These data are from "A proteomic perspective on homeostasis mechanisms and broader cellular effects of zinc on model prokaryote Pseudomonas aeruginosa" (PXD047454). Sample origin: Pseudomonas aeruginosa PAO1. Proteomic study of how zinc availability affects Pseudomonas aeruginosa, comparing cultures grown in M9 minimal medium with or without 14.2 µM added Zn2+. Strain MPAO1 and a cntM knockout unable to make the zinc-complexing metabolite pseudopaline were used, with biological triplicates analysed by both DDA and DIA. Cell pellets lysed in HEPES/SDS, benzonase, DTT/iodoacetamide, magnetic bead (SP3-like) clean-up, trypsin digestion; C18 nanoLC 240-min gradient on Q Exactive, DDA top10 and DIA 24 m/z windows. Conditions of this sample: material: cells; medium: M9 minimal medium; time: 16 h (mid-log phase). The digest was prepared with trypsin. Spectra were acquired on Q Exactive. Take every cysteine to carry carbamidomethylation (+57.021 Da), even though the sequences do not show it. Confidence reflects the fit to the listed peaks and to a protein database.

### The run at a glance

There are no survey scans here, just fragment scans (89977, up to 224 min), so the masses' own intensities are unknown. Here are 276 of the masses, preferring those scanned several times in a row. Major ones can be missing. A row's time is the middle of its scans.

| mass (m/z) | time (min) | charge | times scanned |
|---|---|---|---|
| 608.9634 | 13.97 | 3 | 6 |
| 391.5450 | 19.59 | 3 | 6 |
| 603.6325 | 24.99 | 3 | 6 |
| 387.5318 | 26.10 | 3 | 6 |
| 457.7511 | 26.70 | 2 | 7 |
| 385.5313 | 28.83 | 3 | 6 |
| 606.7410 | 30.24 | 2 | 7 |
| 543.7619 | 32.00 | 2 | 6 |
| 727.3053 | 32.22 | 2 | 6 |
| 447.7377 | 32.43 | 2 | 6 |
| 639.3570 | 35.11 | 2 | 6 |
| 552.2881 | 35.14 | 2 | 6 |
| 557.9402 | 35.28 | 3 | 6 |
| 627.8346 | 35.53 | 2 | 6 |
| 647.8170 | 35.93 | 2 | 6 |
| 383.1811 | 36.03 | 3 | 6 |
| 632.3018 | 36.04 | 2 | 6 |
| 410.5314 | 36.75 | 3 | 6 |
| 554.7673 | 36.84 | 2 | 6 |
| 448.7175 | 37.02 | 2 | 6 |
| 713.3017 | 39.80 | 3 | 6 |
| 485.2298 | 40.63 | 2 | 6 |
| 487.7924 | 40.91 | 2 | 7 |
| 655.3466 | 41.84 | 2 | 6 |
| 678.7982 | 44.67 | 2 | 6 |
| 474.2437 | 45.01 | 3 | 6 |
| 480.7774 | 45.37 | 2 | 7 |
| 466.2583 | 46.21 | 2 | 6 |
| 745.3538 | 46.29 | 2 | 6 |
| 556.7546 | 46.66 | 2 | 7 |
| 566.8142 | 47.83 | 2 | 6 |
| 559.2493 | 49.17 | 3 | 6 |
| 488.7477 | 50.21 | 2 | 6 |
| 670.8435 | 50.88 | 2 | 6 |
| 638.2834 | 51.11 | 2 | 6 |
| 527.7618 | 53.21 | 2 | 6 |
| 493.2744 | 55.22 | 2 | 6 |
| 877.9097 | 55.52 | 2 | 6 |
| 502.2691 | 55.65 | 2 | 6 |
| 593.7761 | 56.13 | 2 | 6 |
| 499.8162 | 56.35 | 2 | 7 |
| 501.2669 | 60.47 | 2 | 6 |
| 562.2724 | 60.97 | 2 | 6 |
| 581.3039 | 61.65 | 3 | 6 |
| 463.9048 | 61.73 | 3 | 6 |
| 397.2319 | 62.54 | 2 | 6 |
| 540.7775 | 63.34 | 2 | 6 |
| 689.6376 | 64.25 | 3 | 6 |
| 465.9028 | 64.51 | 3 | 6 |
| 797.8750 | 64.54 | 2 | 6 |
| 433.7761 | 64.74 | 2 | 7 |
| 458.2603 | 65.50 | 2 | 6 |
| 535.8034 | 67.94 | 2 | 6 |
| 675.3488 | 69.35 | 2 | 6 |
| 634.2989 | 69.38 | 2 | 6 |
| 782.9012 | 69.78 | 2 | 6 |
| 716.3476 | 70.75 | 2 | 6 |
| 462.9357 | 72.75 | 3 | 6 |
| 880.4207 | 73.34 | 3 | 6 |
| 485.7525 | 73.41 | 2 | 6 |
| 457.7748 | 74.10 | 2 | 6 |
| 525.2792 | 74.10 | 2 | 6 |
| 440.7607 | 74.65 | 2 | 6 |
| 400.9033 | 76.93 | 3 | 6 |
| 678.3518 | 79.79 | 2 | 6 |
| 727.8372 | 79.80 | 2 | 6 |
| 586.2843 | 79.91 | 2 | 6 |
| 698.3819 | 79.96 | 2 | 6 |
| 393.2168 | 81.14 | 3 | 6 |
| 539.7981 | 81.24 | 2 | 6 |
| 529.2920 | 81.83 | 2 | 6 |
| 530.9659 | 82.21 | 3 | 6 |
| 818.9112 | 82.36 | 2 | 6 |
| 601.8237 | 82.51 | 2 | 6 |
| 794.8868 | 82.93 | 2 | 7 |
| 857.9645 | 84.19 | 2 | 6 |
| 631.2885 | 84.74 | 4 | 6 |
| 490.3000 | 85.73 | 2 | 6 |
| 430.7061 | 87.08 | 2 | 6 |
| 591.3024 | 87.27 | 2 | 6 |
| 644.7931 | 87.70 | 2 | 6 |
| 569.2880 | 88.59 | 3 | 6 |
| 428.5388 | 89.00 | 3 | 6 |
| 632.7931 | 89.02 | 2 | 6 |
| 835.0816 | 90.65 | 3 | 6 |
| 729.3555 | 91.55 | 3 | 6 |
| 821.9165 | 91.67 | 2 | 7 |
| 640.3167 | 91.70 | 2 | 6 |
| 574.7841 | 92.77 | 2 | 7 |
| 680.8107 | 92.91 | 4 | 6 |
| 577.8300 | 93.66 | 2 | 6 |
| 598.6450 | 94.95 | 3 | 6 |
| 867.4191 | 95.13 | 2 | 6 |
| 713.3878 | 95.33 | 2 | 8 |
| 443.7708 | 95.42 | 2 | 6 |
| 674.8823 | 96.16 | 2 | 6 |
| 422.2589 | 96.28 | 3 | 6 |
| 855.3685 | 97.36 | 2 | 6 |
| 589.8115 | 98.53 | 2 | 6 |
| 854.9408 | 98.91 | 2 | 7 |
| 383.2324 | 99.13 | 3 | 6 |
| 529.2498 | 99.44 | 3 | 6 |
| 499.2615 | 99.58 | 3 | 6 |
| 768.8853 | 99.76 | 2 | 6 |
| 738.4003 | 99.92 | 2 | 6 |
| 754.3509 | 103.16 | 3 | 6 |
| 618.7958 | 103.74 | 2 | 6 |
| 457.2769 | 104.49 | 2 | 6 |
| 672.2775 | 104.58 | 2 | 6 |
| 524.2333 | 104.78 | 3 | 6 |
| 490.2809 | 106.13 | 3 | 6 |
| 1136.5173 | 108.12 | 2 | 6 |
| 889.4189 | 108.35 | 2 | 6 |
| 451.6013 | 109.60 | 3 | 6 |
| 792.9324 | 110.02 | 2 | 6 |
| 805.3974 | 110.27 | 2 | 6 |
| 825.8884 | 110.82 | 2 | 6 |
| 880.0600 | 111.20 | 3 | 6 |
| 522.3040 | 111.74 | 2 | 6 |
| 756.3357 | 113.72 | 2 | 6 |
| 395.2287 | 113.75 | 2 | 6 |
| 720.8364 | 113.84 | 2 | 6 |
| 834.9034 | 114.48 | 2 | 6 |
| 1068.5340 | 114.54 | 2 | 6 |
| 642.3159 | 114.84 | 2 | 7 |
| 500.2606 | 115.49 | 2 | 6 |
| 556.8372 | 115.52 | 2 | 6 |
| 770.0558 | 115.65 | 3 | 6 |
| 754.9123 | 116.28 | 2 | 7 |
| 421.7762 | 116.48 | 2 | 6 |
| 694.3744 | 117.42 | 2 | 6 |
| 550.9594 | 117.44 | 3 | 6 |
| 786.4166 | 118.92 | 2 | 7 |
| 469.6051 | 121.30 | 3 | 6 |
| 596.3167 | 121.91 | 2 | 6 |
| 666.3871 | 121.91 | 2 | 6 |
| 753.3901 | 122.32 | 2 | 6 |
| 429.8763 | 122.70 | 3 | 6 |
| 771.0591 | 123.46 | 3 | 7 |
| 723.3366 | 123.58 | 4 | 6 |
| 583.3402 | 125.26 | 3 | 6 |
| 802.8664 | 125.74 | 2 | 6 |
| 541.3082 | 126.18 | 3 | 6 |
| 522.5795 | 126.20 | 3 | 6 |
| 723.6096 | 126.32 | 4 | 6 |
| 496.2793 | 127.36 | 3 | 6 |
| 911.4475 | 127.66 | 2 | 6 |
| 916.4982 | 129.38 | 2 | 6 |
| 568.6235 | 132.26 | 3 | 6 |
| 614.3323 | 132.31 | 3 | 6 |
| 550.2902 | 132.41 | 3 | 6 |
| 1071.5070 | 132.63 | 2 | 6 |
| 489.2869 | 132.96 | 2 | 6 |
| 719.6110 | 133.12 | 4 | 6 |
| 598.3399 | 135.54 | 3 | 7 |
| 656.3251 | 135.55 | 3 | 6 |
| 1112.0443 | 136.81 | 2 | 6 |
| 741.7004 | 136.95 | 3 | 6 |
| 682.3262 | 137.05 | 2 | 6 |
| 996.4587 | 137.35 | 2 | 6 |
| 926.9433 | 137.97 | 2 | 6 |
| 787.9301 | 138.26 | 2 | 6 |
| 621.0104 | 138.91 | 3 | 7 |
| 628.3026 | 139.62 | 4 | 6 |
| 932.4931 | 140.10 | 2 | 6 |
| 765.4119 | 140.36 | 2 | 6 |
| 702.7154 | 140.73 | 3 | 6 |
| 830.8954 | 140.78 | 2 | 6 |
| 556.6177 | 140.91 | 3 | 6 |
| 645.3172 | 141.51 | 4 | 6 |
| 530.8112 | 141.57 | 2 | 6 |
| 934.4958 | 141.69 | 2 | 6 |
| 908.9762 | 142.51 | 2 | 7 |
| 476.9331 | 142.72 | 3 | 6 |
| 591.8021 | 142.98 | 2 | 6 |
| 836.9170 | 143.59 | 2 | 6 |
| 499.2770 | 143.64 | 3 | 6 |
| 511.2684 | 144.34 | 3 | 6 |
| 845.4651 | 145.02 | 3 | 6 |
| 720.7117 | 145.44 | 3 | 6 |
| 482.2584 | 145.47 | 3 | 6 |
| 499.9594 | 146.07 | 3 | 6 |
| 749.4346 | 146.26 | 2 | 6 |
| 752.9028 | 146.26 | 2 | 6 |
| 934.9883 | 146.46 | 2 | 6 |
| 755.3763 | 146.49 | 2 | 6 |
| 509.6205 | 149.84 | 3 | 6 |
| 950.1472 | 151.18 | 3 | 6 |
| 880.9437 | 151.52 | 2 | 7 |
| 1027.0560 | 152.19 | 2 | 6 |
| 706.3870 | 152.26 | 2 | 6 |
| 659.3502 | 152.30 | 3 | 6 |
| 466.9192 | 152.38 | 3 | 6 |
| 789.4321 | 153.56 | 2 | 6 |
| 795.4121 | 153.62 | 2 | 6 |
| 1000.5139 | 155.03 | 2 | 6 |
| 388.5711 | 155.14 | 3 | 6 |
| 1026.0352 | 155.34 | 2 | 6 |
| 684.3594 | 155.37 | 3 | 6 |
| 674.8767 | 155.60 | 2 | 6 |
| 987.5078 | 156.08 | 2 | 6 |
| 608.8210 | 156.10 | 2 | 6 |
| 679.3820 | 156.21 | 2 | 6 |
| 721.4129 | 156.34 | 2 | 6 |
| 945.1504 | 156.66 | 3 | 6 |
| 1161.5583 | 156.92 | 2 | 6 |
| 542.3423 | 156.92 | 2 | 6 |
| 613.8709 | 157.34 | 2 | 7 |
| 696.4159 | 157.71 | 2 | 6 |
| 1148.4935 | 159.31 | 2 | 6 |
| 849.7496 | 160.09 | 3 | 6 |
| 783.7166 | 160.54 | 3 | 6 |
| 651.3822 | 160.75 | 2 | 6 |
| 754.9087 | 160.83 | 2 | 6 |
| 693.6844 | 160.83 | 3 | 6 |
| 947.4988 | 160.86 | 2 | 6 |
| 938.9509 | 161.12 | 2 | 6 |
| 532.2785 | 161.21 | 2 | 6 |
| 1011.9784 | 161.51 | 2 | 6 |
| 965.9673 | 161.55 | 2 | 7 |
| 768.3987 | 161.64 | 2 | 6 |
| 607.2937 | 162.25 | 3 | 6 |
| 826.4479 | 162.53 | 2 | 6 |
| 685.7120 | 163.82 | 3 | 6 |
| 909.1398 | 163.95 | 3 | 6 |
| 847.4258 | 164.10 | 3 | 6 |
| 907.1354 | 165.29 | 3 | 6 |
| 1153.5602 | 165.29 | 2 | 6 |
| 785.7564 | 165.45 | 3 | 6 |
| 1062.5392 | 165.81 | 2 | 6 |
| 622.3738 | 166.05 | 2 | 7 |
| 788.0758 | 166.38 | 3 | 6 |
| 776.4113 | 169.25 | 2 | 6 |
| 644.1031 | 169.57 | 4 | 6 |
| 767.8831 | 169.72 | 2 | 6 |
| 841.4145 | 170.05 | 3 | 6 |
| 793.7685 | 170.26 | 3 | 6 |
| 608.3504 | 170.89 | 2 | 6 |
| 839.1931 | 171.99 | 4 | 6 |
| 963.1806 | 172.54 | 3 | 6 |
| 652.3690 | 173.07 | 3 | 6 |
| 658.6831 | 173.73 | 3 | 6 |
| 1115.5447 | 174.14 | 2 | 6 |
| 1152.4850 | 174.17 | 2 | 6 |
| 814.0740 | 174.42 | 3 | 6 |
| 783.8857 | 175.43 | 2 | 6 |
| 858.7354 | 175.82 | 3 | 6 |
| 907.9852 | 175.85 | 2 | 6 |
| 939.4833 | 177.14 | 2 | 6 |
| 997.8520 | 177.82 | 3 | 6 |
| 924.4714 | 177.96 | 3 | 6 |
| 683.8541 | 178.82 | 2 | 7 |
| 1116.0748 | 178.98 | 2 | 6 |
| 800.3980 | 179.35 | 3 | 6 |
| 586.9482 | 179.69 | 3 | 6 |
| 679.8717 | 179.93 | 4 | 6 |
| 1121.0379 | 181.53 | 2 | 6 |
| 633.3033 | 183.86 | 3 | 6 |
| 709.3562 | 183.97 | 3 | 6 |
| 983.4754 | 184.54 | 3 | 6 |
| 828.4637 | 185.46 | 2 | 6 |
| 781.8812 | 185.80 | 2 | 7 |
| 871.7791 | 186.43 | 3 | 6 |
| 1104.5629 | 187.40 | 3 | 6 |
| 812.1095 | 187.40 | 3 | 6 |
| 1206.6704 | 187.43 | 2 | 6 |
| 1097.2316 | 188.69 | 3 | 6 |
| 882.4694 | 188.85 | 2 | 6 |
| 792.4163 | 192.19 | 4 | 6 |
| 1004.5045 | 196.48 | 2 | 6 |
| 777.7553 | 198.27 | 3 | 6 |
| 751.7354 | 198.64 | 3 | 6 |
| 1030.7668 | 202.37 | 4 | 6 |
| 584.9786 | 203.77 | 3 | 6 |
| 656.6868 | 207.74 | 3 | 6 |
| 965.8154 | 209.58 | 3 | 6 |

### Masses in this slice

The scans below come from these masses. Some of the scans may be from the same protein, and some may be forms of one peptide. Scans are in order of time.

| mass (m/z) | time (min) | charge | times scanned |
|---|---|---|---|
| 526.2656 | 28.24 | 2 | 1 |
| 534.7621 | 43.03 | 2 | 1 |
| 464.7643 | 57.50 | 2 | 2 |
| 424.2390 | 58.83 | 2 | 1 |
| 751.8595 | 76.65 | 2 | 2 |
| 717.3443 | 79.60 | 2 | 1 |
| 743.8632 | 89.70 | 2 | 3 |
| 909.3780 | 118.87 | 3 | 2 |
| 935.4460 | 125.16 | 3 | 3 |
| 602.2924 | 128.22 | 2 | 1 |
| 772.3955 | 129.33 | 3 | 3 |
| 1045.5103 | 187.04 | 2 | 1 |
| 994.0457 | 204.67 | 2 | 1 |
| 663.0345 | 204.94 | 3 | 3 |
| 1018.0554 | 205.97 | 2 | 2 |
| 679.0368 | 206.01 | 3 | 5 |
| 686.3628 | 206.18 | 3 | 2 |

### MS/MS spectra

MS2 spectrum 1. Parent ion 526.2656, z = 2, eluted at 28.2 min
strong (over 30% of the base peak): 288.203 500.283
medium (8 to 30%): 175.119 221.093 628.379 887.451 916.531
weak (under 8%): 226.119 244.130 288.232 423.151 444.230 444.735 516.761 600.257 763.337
Identified fragments: 175.12 y1 +R, 288.20 y2 +L, 221.09 b2 +GY
Match: GYPM[Oxidation]ADILR [likely]

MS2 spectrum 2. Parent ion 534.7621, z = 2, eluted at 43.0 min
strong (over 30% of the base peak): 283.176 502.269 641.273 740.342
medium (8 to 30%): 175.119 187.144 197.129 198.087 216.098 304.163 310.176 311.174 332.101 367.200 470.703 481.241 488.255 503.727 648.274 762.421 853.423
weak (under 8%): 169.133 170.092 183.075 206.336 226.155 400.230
Identified fragments: 310.18 y2 +YK, 367.20 y3 +G, 481.24 y4 +N, 641.27 y5 +C, 740.34 y6 +V, 853.42 y7 +I, 216.10 b3 +GGT, 198.09 b3-H2O, 311.17 b4-H2O, 332.10 CNG internal
Match: GGTIVCNGYK [near certain]

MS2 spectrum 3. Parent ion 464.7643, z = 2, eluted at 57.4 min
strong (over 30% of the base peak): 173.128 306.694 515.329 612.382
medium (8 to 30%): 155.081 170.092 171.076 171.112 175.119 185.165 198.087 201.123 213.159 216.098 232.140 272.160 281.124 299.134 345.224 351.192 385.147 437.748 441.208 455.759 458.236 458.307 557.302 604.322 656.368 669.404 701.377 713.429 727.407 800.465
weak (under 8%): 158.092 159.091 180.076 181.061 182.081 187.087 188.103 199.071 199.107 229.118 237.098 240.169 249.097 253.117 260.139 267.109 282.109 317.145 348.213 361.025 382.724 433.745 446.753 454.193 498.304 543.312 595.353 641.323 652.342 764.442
Identified fragments: 175.12 y1 +R, 345.22 y3 +GI, 458.31 y4 +I, 515.33 y5 +G, 612.38 y6 +P, 306.69 y6²⁺, 713.43 y7 +T, 800.47 y8 +S, 216.10 b2 +QS, 317.15 b3 +T, 641.32 b7, 158.09 y1-NH3, 498.30 y5-NH3, 595.35 y6-NH3, 348.21 y7-H2O²⁺, 198.09 b2-H2O, 199.07 b2-NH3, 299.13 b3-H2O, 454.19 b5-NH3, 188.10 a2, 455.76 prec-H2O²⁺, 155.08 PG internal, 171.11 GI internal, 199.11 TP internal
Match: QSTPGIGIR [near certain]

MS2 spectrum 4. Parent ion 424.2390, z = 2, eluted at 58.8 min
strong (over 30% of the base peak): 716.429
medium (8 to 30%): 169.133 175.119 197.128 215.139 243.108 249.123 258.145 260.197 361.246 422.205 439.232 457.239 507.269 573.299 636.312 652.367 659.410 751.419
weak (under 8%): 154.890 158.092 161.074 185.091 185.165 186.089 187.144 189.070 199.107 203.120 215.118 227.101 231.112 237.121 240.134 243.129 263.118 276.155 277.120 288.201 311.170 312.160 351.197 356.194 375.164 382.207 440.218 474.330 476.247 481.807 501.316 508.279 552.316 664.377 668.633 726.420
Identified fragments: 260.20 y2 +IK, 361.25 y3 +T, 474.33 y4 +L, 659.41 y6 +GQ, 716.43 y7 +G, 189.07 b2 +MG, 161.07 a2, 243.11 GGQ internal, 356.19 GGQL internal
Match: MGGQLTIK [near certain]

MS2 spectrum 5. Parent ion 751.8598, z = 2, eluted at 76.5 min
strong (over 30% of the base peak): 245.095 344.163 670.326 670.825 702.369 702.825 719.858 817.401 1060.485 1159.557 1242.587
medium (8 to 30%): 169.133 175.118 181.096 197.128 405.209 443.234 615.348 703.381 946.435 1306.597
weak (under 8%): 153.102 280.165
Identified fragments: 175.12 y1 +R, 405.21 y3 +TE, 615.35 y5 +PI, 702.37 y6 +S, 817.40 y7 +D, 946.44 y8 +E, 1060.49 y9 +N, 1159.56 y10 +V, 1306.60 y11 +M[Oxidation], 197.13 b2 +VP, 344.16 b3 +M[Oxidation], 443.23 b4 +V, 1242.59 y11-CH4SO, 280.17 b3-CH4SO, 169.13 a2, 719.86 prec-CH4SO²⁺, 245.10 PM[Oxidation] internal
Match: VPM[Oxidation]VNEDSPITER [near certain]

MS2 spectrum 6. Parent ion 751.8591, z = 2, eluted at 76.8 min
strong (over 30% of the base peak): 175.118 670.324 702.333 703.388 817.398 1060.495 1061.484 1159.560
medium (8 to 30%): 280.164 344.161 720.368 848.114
Same precursor as scan 5 and at about the same time. Recurring here: scan 5's b3, y1, y7, y9 and y10.
Identified fragments: 175.12 y1 +R, 817.40 y7, 1060.50 y9 +NE, 1159.56 y10 +V, 702.33 y12²⁺ +PM[Oxidation], 344.16 b3 +VPM[Oxidation], 670.32 y12-CH4SO²⁺, 280.16 b3-CH4SO
Match: VPM[Oxidation]VNEDSPITER [very likely]

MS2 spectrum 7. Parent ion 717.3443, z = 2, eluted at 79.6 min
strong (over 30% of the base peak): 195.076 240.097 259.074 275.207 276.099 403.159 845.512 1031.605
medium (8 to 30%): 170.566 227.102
Identified fragments: no assignments
Match: no peptide assigned

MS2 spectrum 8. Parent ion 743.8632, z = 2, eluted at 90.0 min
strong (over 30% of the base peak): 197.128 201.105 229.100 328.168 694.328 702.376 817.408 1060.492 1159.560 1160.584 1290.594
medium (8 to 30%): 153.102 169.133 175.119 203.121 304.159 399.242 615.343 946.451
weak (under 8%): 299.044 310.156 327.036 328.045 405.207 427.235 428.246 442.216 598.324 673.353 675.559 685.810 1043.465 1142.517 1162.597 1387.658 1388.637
Relative to scan 6, the neutral mass is about 15.99 Da lighter. Shared peaks include scan 6's y1, y7, y9 and y10. Moved by the same mass, divided by the ion's charge: scan 6's b3 to 328.17, y12²⁺ to 694.33.
Identified fragments: 175.12 y1 +R, 304.16 y2 +E, 405.21 y3 +T, 615.34 y5 +PI, 702.38 y6 +S, 817.41 y7 +D, 946.45 y8 +E, 1060.49 y9 +N, 1159.56 y10 +V, 1290.59 y11 +M, 1387.66 y12 +P, 694.33 y12²⁺, 197.13 b2 +VP, 328.17 b3 +M, 427.24 b4 +V, 598.32 y5-NH3, 1043.47 y9-NH3, 1142.52 y10-NH3, 685.81 y12-NH3²⁺, 310.16 b3-H2O, 169.13 a2, 399.24 a4, 201.11 PM-CO internal, 229.10 PM internal
Match: VPMVNEDSPITER [near certain]

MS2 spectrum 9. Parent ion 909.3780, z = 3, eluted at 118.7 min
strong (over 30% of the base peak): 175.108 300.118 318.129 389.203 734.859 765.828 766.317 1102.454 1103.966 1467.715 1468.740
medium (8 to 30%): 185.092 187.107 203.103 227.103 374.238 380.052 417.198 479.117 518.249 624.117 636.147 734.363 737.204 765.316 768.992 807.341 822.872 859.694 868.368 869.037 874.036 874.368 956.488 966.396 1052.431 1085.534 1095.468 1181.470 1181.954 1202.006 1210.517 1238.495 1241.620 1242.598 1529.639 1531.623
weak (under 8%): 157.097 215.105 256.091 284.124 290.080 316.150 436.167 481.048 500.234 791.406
Identified fragments: no assignments
Match: not identified

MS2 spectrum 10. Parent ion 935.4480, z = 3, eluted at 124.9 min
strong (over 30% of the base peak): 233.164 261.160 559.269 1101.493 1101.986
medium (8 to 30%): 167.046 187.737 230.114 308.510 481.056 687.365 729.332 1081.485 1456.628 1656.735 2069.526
Identified fragments: 559.27 y5, 687.37 y6 +K, 1081.49 y9 +AYC, 1101.49 y19²⁺, 261.16 b2 +IF, 233.16 a2, 230.11 TQ internal, 1101.99 y19²⁺ M+1
Match: IFITQPGTQYAETCIAYCKPGEEK [toss-up]

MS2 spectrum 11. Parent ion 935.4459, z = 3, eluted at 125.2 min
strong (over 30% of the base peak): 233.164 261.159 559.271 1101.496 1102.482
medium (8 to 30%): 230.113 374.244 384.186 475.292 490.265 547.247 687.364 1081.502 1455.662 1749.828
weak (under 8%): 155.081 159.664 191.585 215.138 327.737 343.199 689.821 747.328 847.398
Identified fragments: 559.27 y5, 687.36 y6 +K, 847.40 y7 +C, 1081.50 y9 +AY, 1455.66 y12 +TCI, 1101.50 y19²⁺, 261.16 b2 +IF, 374.24 b3 +I, 475.29 b4 +T, 233.16 a2, 155.08 PG internal, 215.14 IT internal, 230.11 TQ internal, 343.20 ITQ internal, 384.19 TQPG internal, 490.27 FITQ internal, 547.25 PGTQY internal
Match: IFITQPGTQYAETCIAYCKPGEEK [very likely]

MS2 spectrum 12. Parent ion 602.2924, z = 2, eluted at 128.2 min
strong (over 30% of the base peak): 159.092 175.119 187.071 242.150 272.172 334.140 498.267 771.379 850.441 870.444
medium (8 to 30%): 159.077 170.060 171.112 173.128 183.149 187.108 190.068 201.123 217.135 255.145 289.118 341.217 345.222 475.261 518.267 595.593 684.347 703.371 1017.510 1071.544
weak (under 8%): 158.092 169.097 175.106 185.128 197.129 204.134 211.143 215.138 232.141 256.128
Identified fragments: 175.12 y1 +R, 272.17 y2 +P, 498.27 y4 +PE, 684.35 y5 +W, 771.38 y6 +S, 870.44 y7 +V, 1017.51 y8 +F, 187.07 b2 +DA, 334.14 b3 +F, 158.09 y1-NH3, 255.15 y2-NH3, 159.08 a2, 169.10 VS-H2O internal, 187.11 VS internal, 159.09 imm. W
Match: DAFVSWPEPR [near certain]

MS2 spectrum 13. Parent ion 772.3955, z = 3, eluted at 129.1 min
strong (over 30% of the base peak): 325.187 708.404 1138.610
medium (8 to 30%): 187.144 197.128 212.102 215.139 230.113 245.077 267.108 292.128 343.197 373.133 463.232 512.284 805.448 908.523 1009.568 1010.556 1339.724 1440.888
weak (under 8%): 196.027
Identified fragments: 512.28 y4, 708.40 y6 +PV, 908.52 y8 +SL, 1009.57 y9 +T, 1138.61 y10 +E, 215.14 b2 +IT, 343.20 b3 +Q, 197.13 b2-H2O, 325.19 b3-H2O, 187.14 a2, 212.10 TQ-H2O internal, 230.11 TQ internal, 245.08 DE internal, 267.11 HE internal, 292.13 QY internal, 373.13 DEQ internal, 463.23 PVHE internal
Match: ITQYVDEQSIETSLPVHEVK [very likely]

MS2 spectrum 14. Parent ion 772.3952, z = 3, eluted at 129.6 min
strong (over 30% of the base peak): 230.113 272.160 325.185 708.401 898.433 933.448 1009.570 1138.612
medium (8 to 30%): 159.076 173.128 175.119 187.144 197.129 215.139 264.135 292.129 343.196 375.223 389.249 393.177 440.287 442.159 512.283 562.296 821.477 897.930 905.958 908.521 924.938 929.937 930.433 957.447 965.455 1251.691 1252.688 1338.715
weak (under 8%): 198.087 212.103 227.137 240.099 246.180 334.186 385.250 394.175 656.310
The same precursor as scan 13. The peaks in common include that scan's b2, b3, y4, y6, y8, y9 and y10.
Identified fragments: 246.18 y2 +VK, 375.22 y3 +E, 512.28 y4 +H, 708.40 y6 +PV, 821.48 y7 +L, 908.52 y8 +S, 1009.57 y9 +T, 1138.61 y10 +E, 1251.69 y11 +I, 1338.72 y12 +S, 215.14 b2 +IT, 343.20 b3 +Q, 197.13 b2-H2O, 325.19 b3-H2O, 187.14 a2, 212.10 TQ-H2O internal, 230.11 TQ internal, 264.14 QY-CO internal, 292.13 QY internal, 334.19 PVH internal, 393.18 TQY internal, 562.30 PVHEV internal, 1252.69 y11 M+1
Match: ITQYVDEQSIETSLPVHEVK [near certain]

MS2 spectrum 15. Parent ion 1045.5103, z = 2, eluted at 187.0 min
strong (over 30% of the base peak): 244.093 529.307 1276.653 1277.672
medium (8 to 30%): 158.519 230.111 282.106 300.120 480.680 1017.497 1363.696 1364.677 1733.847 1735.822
Identified fragments: 529.31 y5, 1276.65 y11, 1363.70 y12 +S, 1733.85 y16, 244.09 b2 +EN, 282.11 PDS-H2O internal, 300.12 PDS internal
Match: ENLPDSASPLNFFESPLGR [very likely]

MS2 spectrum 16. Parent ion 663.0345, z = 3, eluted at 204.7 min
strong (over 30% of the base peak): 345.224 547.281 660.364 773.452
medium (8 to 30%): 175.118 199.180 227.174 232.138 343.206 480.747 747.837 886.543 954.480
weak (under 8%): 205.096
Identified fragments: 175.12 y1 +R, 232.14 y2 +G, 345.22 y3 +L, 547.28 y5 +SD, 660.36 y6 +L, 773.45 y7 +L, 886.54 y8 +L, 227.17 b2 +IL, 954.48 b9, 199.18 a2, 205.10 GF internal
Match: ILAQDLENGFLLLSDLGR [near certain]

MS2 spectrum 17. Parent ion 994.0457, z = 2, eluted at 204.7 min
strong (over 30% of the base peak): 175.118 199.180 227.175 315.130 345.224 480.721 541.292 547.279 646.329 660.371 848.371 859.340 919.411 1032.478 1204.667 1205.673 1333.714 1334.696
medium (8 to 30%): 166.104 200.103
The same neutral mass as scan 16, at another charge and at about the same time. The peaks in common include that scan's b2, y1, y3, y5 and y6.
Identified fragments: 175.12 y1 +R, 345.22 y3 +LG, 547.28 y5 +SD, 660.37 y6 +L, 1204.67 y11, 1333.71 y12 +E, 227.18 b2 +IL, 541.29 b5 +AQD, 199.18 a2, 200.10 AQ internal, 315.13 AQD internal
Match: ILAQDLENGFLLLSDLGR [very likely]

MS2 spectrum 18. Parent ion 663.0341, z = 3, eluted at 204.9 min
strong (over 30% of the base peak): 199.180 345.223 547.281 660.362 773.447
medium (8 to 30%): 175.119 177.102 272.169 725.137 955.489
Same precursor as scan 16 and at about the same time. Recurring here: scan 16's y1, y3, y5, y6 and y7.
Identified fragments: 175.12 y1 +R, 345.22 y3 +LG, 547.28 y5 +SD, 660.36 y6 +L, 773.45 y7 +L, 199.18 a2
Match: ILAQDLENGFLLLSDLGR [very likely]

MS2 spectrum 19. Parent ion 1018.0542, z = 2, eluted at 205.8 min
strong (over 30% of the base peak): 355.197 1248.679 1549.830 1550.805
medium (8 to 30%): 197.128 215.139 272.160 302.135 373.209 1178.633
Identified fragments: 1248.68 y11, 1549.83 y14 +TEA, 272.16 b3 +SAI, 373.21 b4 +T, 355.20 b4-H2O, 197.13 IT-H2O internal, 215.14 IT internal, 302.14 TEA internal
Match: SAITITEAAQAYLAELLEK [toss-up]

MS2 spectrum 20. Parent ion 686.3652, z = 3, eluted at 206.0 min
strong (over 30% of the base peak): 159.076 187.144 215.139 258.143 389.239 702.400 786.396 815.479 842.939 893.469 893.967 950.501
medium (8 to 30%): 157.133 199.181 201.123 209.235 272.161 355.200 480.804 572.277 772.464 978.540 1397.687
Identified fragments: 389.24 y3 +LEK, 702.40 y6 +AEL, 815.48 y7 +L, 978.54 y8 +Y, 786.40 y14²⁺, 842.94 y15²⁺ +I, 893.47 y16²⁺ +T, 159.08 b2 +SA, 272.16 b3 +I, 258.14 y2-H2O, 355.20 b4-H2O, 187.14 IT-CO internal, 215.14 IT internal, 893.97 y16²⁺ M+1
Match: SAITITEAAQAYLAELLEK with a sodium ion in place of a proton (+21.982 Da) (unlocalised) [toss-up]

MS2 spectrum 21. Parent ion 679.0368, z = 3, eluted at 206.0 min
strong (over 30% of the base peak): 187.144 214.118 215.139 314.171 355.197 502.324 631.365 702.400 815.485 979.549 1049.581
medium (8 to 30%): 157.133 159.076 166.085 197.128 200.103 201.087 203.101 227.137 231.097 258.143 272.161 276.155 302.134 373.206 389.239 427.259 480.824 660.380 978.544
Identified fragments: 276.16 y2 +EK, 389.24 y3 +L, 502.32 y4 +L, 631.37 y5 +E, 702.40 y6 +A, 815.49 y7 +L, 978.54 y8 +Y, 1049.58 y9 +A, 159.08 b2 +SA, 272.16 b3 +I, 373.21 b4 +T, 258.14 y2-H2O, 355.20 b4-H2O, 187.14 IT-CO internal, 197.13 IT-H2O internal, 200.10 AQ internal, 201.09 EA internal, 203.10 TE-CO internal, 215.14 IT internal, 231.10 TE internal, 302.13 TEA internal, 314.17 LAE internal
Match: SAITITEAAQAYLAELLEK [near certain]

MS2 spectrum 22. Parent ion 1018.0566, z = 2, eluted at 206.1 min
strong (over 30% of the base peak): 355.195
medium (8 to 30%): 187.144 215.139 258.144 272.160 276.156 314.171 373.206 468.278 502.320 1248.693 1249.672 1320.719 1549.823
Same neutral mass as scan 21, at another charge and at about the same time. The peaks in common include that scan's b3, b4, y2 and y4.
Identified fragments: 276.16 y2 +EK, 502.32 y4 +LL, 1248.69 y11, 1549.82 y14 +TEA, 272.16 b3 +SAI, 373.21 b4 +T, 258.14 y2-H2O, 355.20 b4-H2O, 468.28 b5-H2O, 187.14 IT-CO internal, 215.14 IT internal, 314.17 LAE internal
Match: SAITITEAAQAYLAELLEK [very likely]

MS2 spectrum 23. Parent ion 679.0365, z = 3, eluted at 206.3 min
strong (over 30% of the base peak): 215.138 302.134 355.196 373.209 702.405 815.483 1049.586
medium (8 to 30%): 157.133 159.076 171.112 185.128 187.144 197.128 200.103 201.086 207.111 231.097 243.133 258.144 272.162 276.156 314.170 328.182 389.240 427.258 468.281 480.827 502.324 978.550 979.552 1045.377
Same precursor as scan 21 and at about the same time. Shared peaks include scan 21's b4, y2, y3, y4, y6, y7, y8 and y9.
Identified fragments: 276.16 y2 +EK, 389.24 y3 +L, 502.32 y4 +L, 702.41 y6 +AE, 815.48 y7 +L, 978.55 y8 +Y, 1049.59 y9 +A, 159.08 b2 +SA, 272.16 b3 +I, 373.21 b4 +T, 258.14 y2-H2O, 355.20 b4-H2O, 468.28 b5-H2O, 157.13 AI-CO internal, 185.13 AI internal, 187.14 IT-CO internal, 197.13 IT-H2O internal, 200.10 AQ internal, 201.09 EA internal, 215.14 IT internal, 231.10 TE internal, 243.13 EL internal, 302.13 TEA internal, 314.17 LAE internal, 427.26 LAEL internal, 979.55 y8 M+1
Match: SAITITEAAQAYLAELLEK [near certain]

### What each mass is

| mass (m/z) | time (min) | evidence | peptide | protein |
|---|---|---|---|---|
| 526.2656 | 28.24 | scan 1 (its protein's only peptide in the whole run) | GYPM[Oxidation]ADILR (uncertain) | Probable two-component response regulator (Q9HYP9), if the peptide is right (rests on one peptide) |
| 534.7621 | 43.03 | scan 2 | GGTIVCNGYK | speA |
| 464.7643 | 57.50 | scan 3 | QSTPGIGIR | nfuA |
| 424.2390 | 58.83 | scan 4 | MGGQLTIK | nfuA |
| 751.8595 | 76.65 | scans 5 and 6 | VPM[Oxidation]VNEDSPITER | nfuA |
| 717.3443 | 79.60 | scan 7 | unlabelled | - |
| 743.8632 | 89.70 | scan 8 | VPMVNEDSPITER | nfuA |
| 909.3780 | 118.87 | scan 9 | unlabelled | - |
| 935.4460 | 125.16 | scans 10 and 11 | IFITQPGTQYAETCIAYCKPGEEK | nfuA |
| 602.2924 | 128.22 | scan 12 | DAFVSWPEPR | amgK |
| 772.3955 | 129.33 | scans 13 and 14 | ITQYVDEQSIETSLPVHEVK | speA |
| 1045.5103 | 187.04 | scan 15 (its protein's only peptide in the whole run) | ENLPDSASPLNFFESPLGR | DUF2059 domain-containing protein (Q9I6I2) (rests on one peptide) |
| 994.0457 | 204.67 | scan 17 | ILAQDLENGFLLLSDLGR | amgK |
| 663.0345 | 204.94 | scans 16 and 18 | ILAQDLENGFLLLSDLGR | amgK |
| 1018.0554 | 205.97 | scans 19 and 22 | SAITITEAAQAYLAELLEK | nfuA |
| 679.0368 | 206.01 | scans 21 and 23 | SAITITEAAQAYLAELLEK | nfuA |
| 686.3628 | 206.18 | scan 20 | SAITITEAAQAYLAELLEK + a sodium ion in place of a proton (+21.982 Da) (site open) (only a guess) | nfuA, if the peptide is right |

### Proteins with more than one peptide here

- Scans 2, 13 and 14: 2 peptides of Biosynthetic arginine decarboxylase (speA, Q9HUX1). These scans cover residues 149-158 and 514-533 of its 636 residues.
- Scans 3, 4, 5, 6, 8, 11, 21, 22 and 23: 5 peptides of Fe/S biogenesis protein NfuA (nfuA, Q9I2P8). These scans cover residues 2-53, 88-95 and 101-113 of its 194 residues. Scans 10, 19 and 20 may belong here too.
- Scans 12, 16, 17 and 18: 2 peptides of N-acetylmuramate/N-acetylglucosamine kinase (amgK, Q9I5U1). These scans cover residues 89-106 and 235-244 of its 338 residues.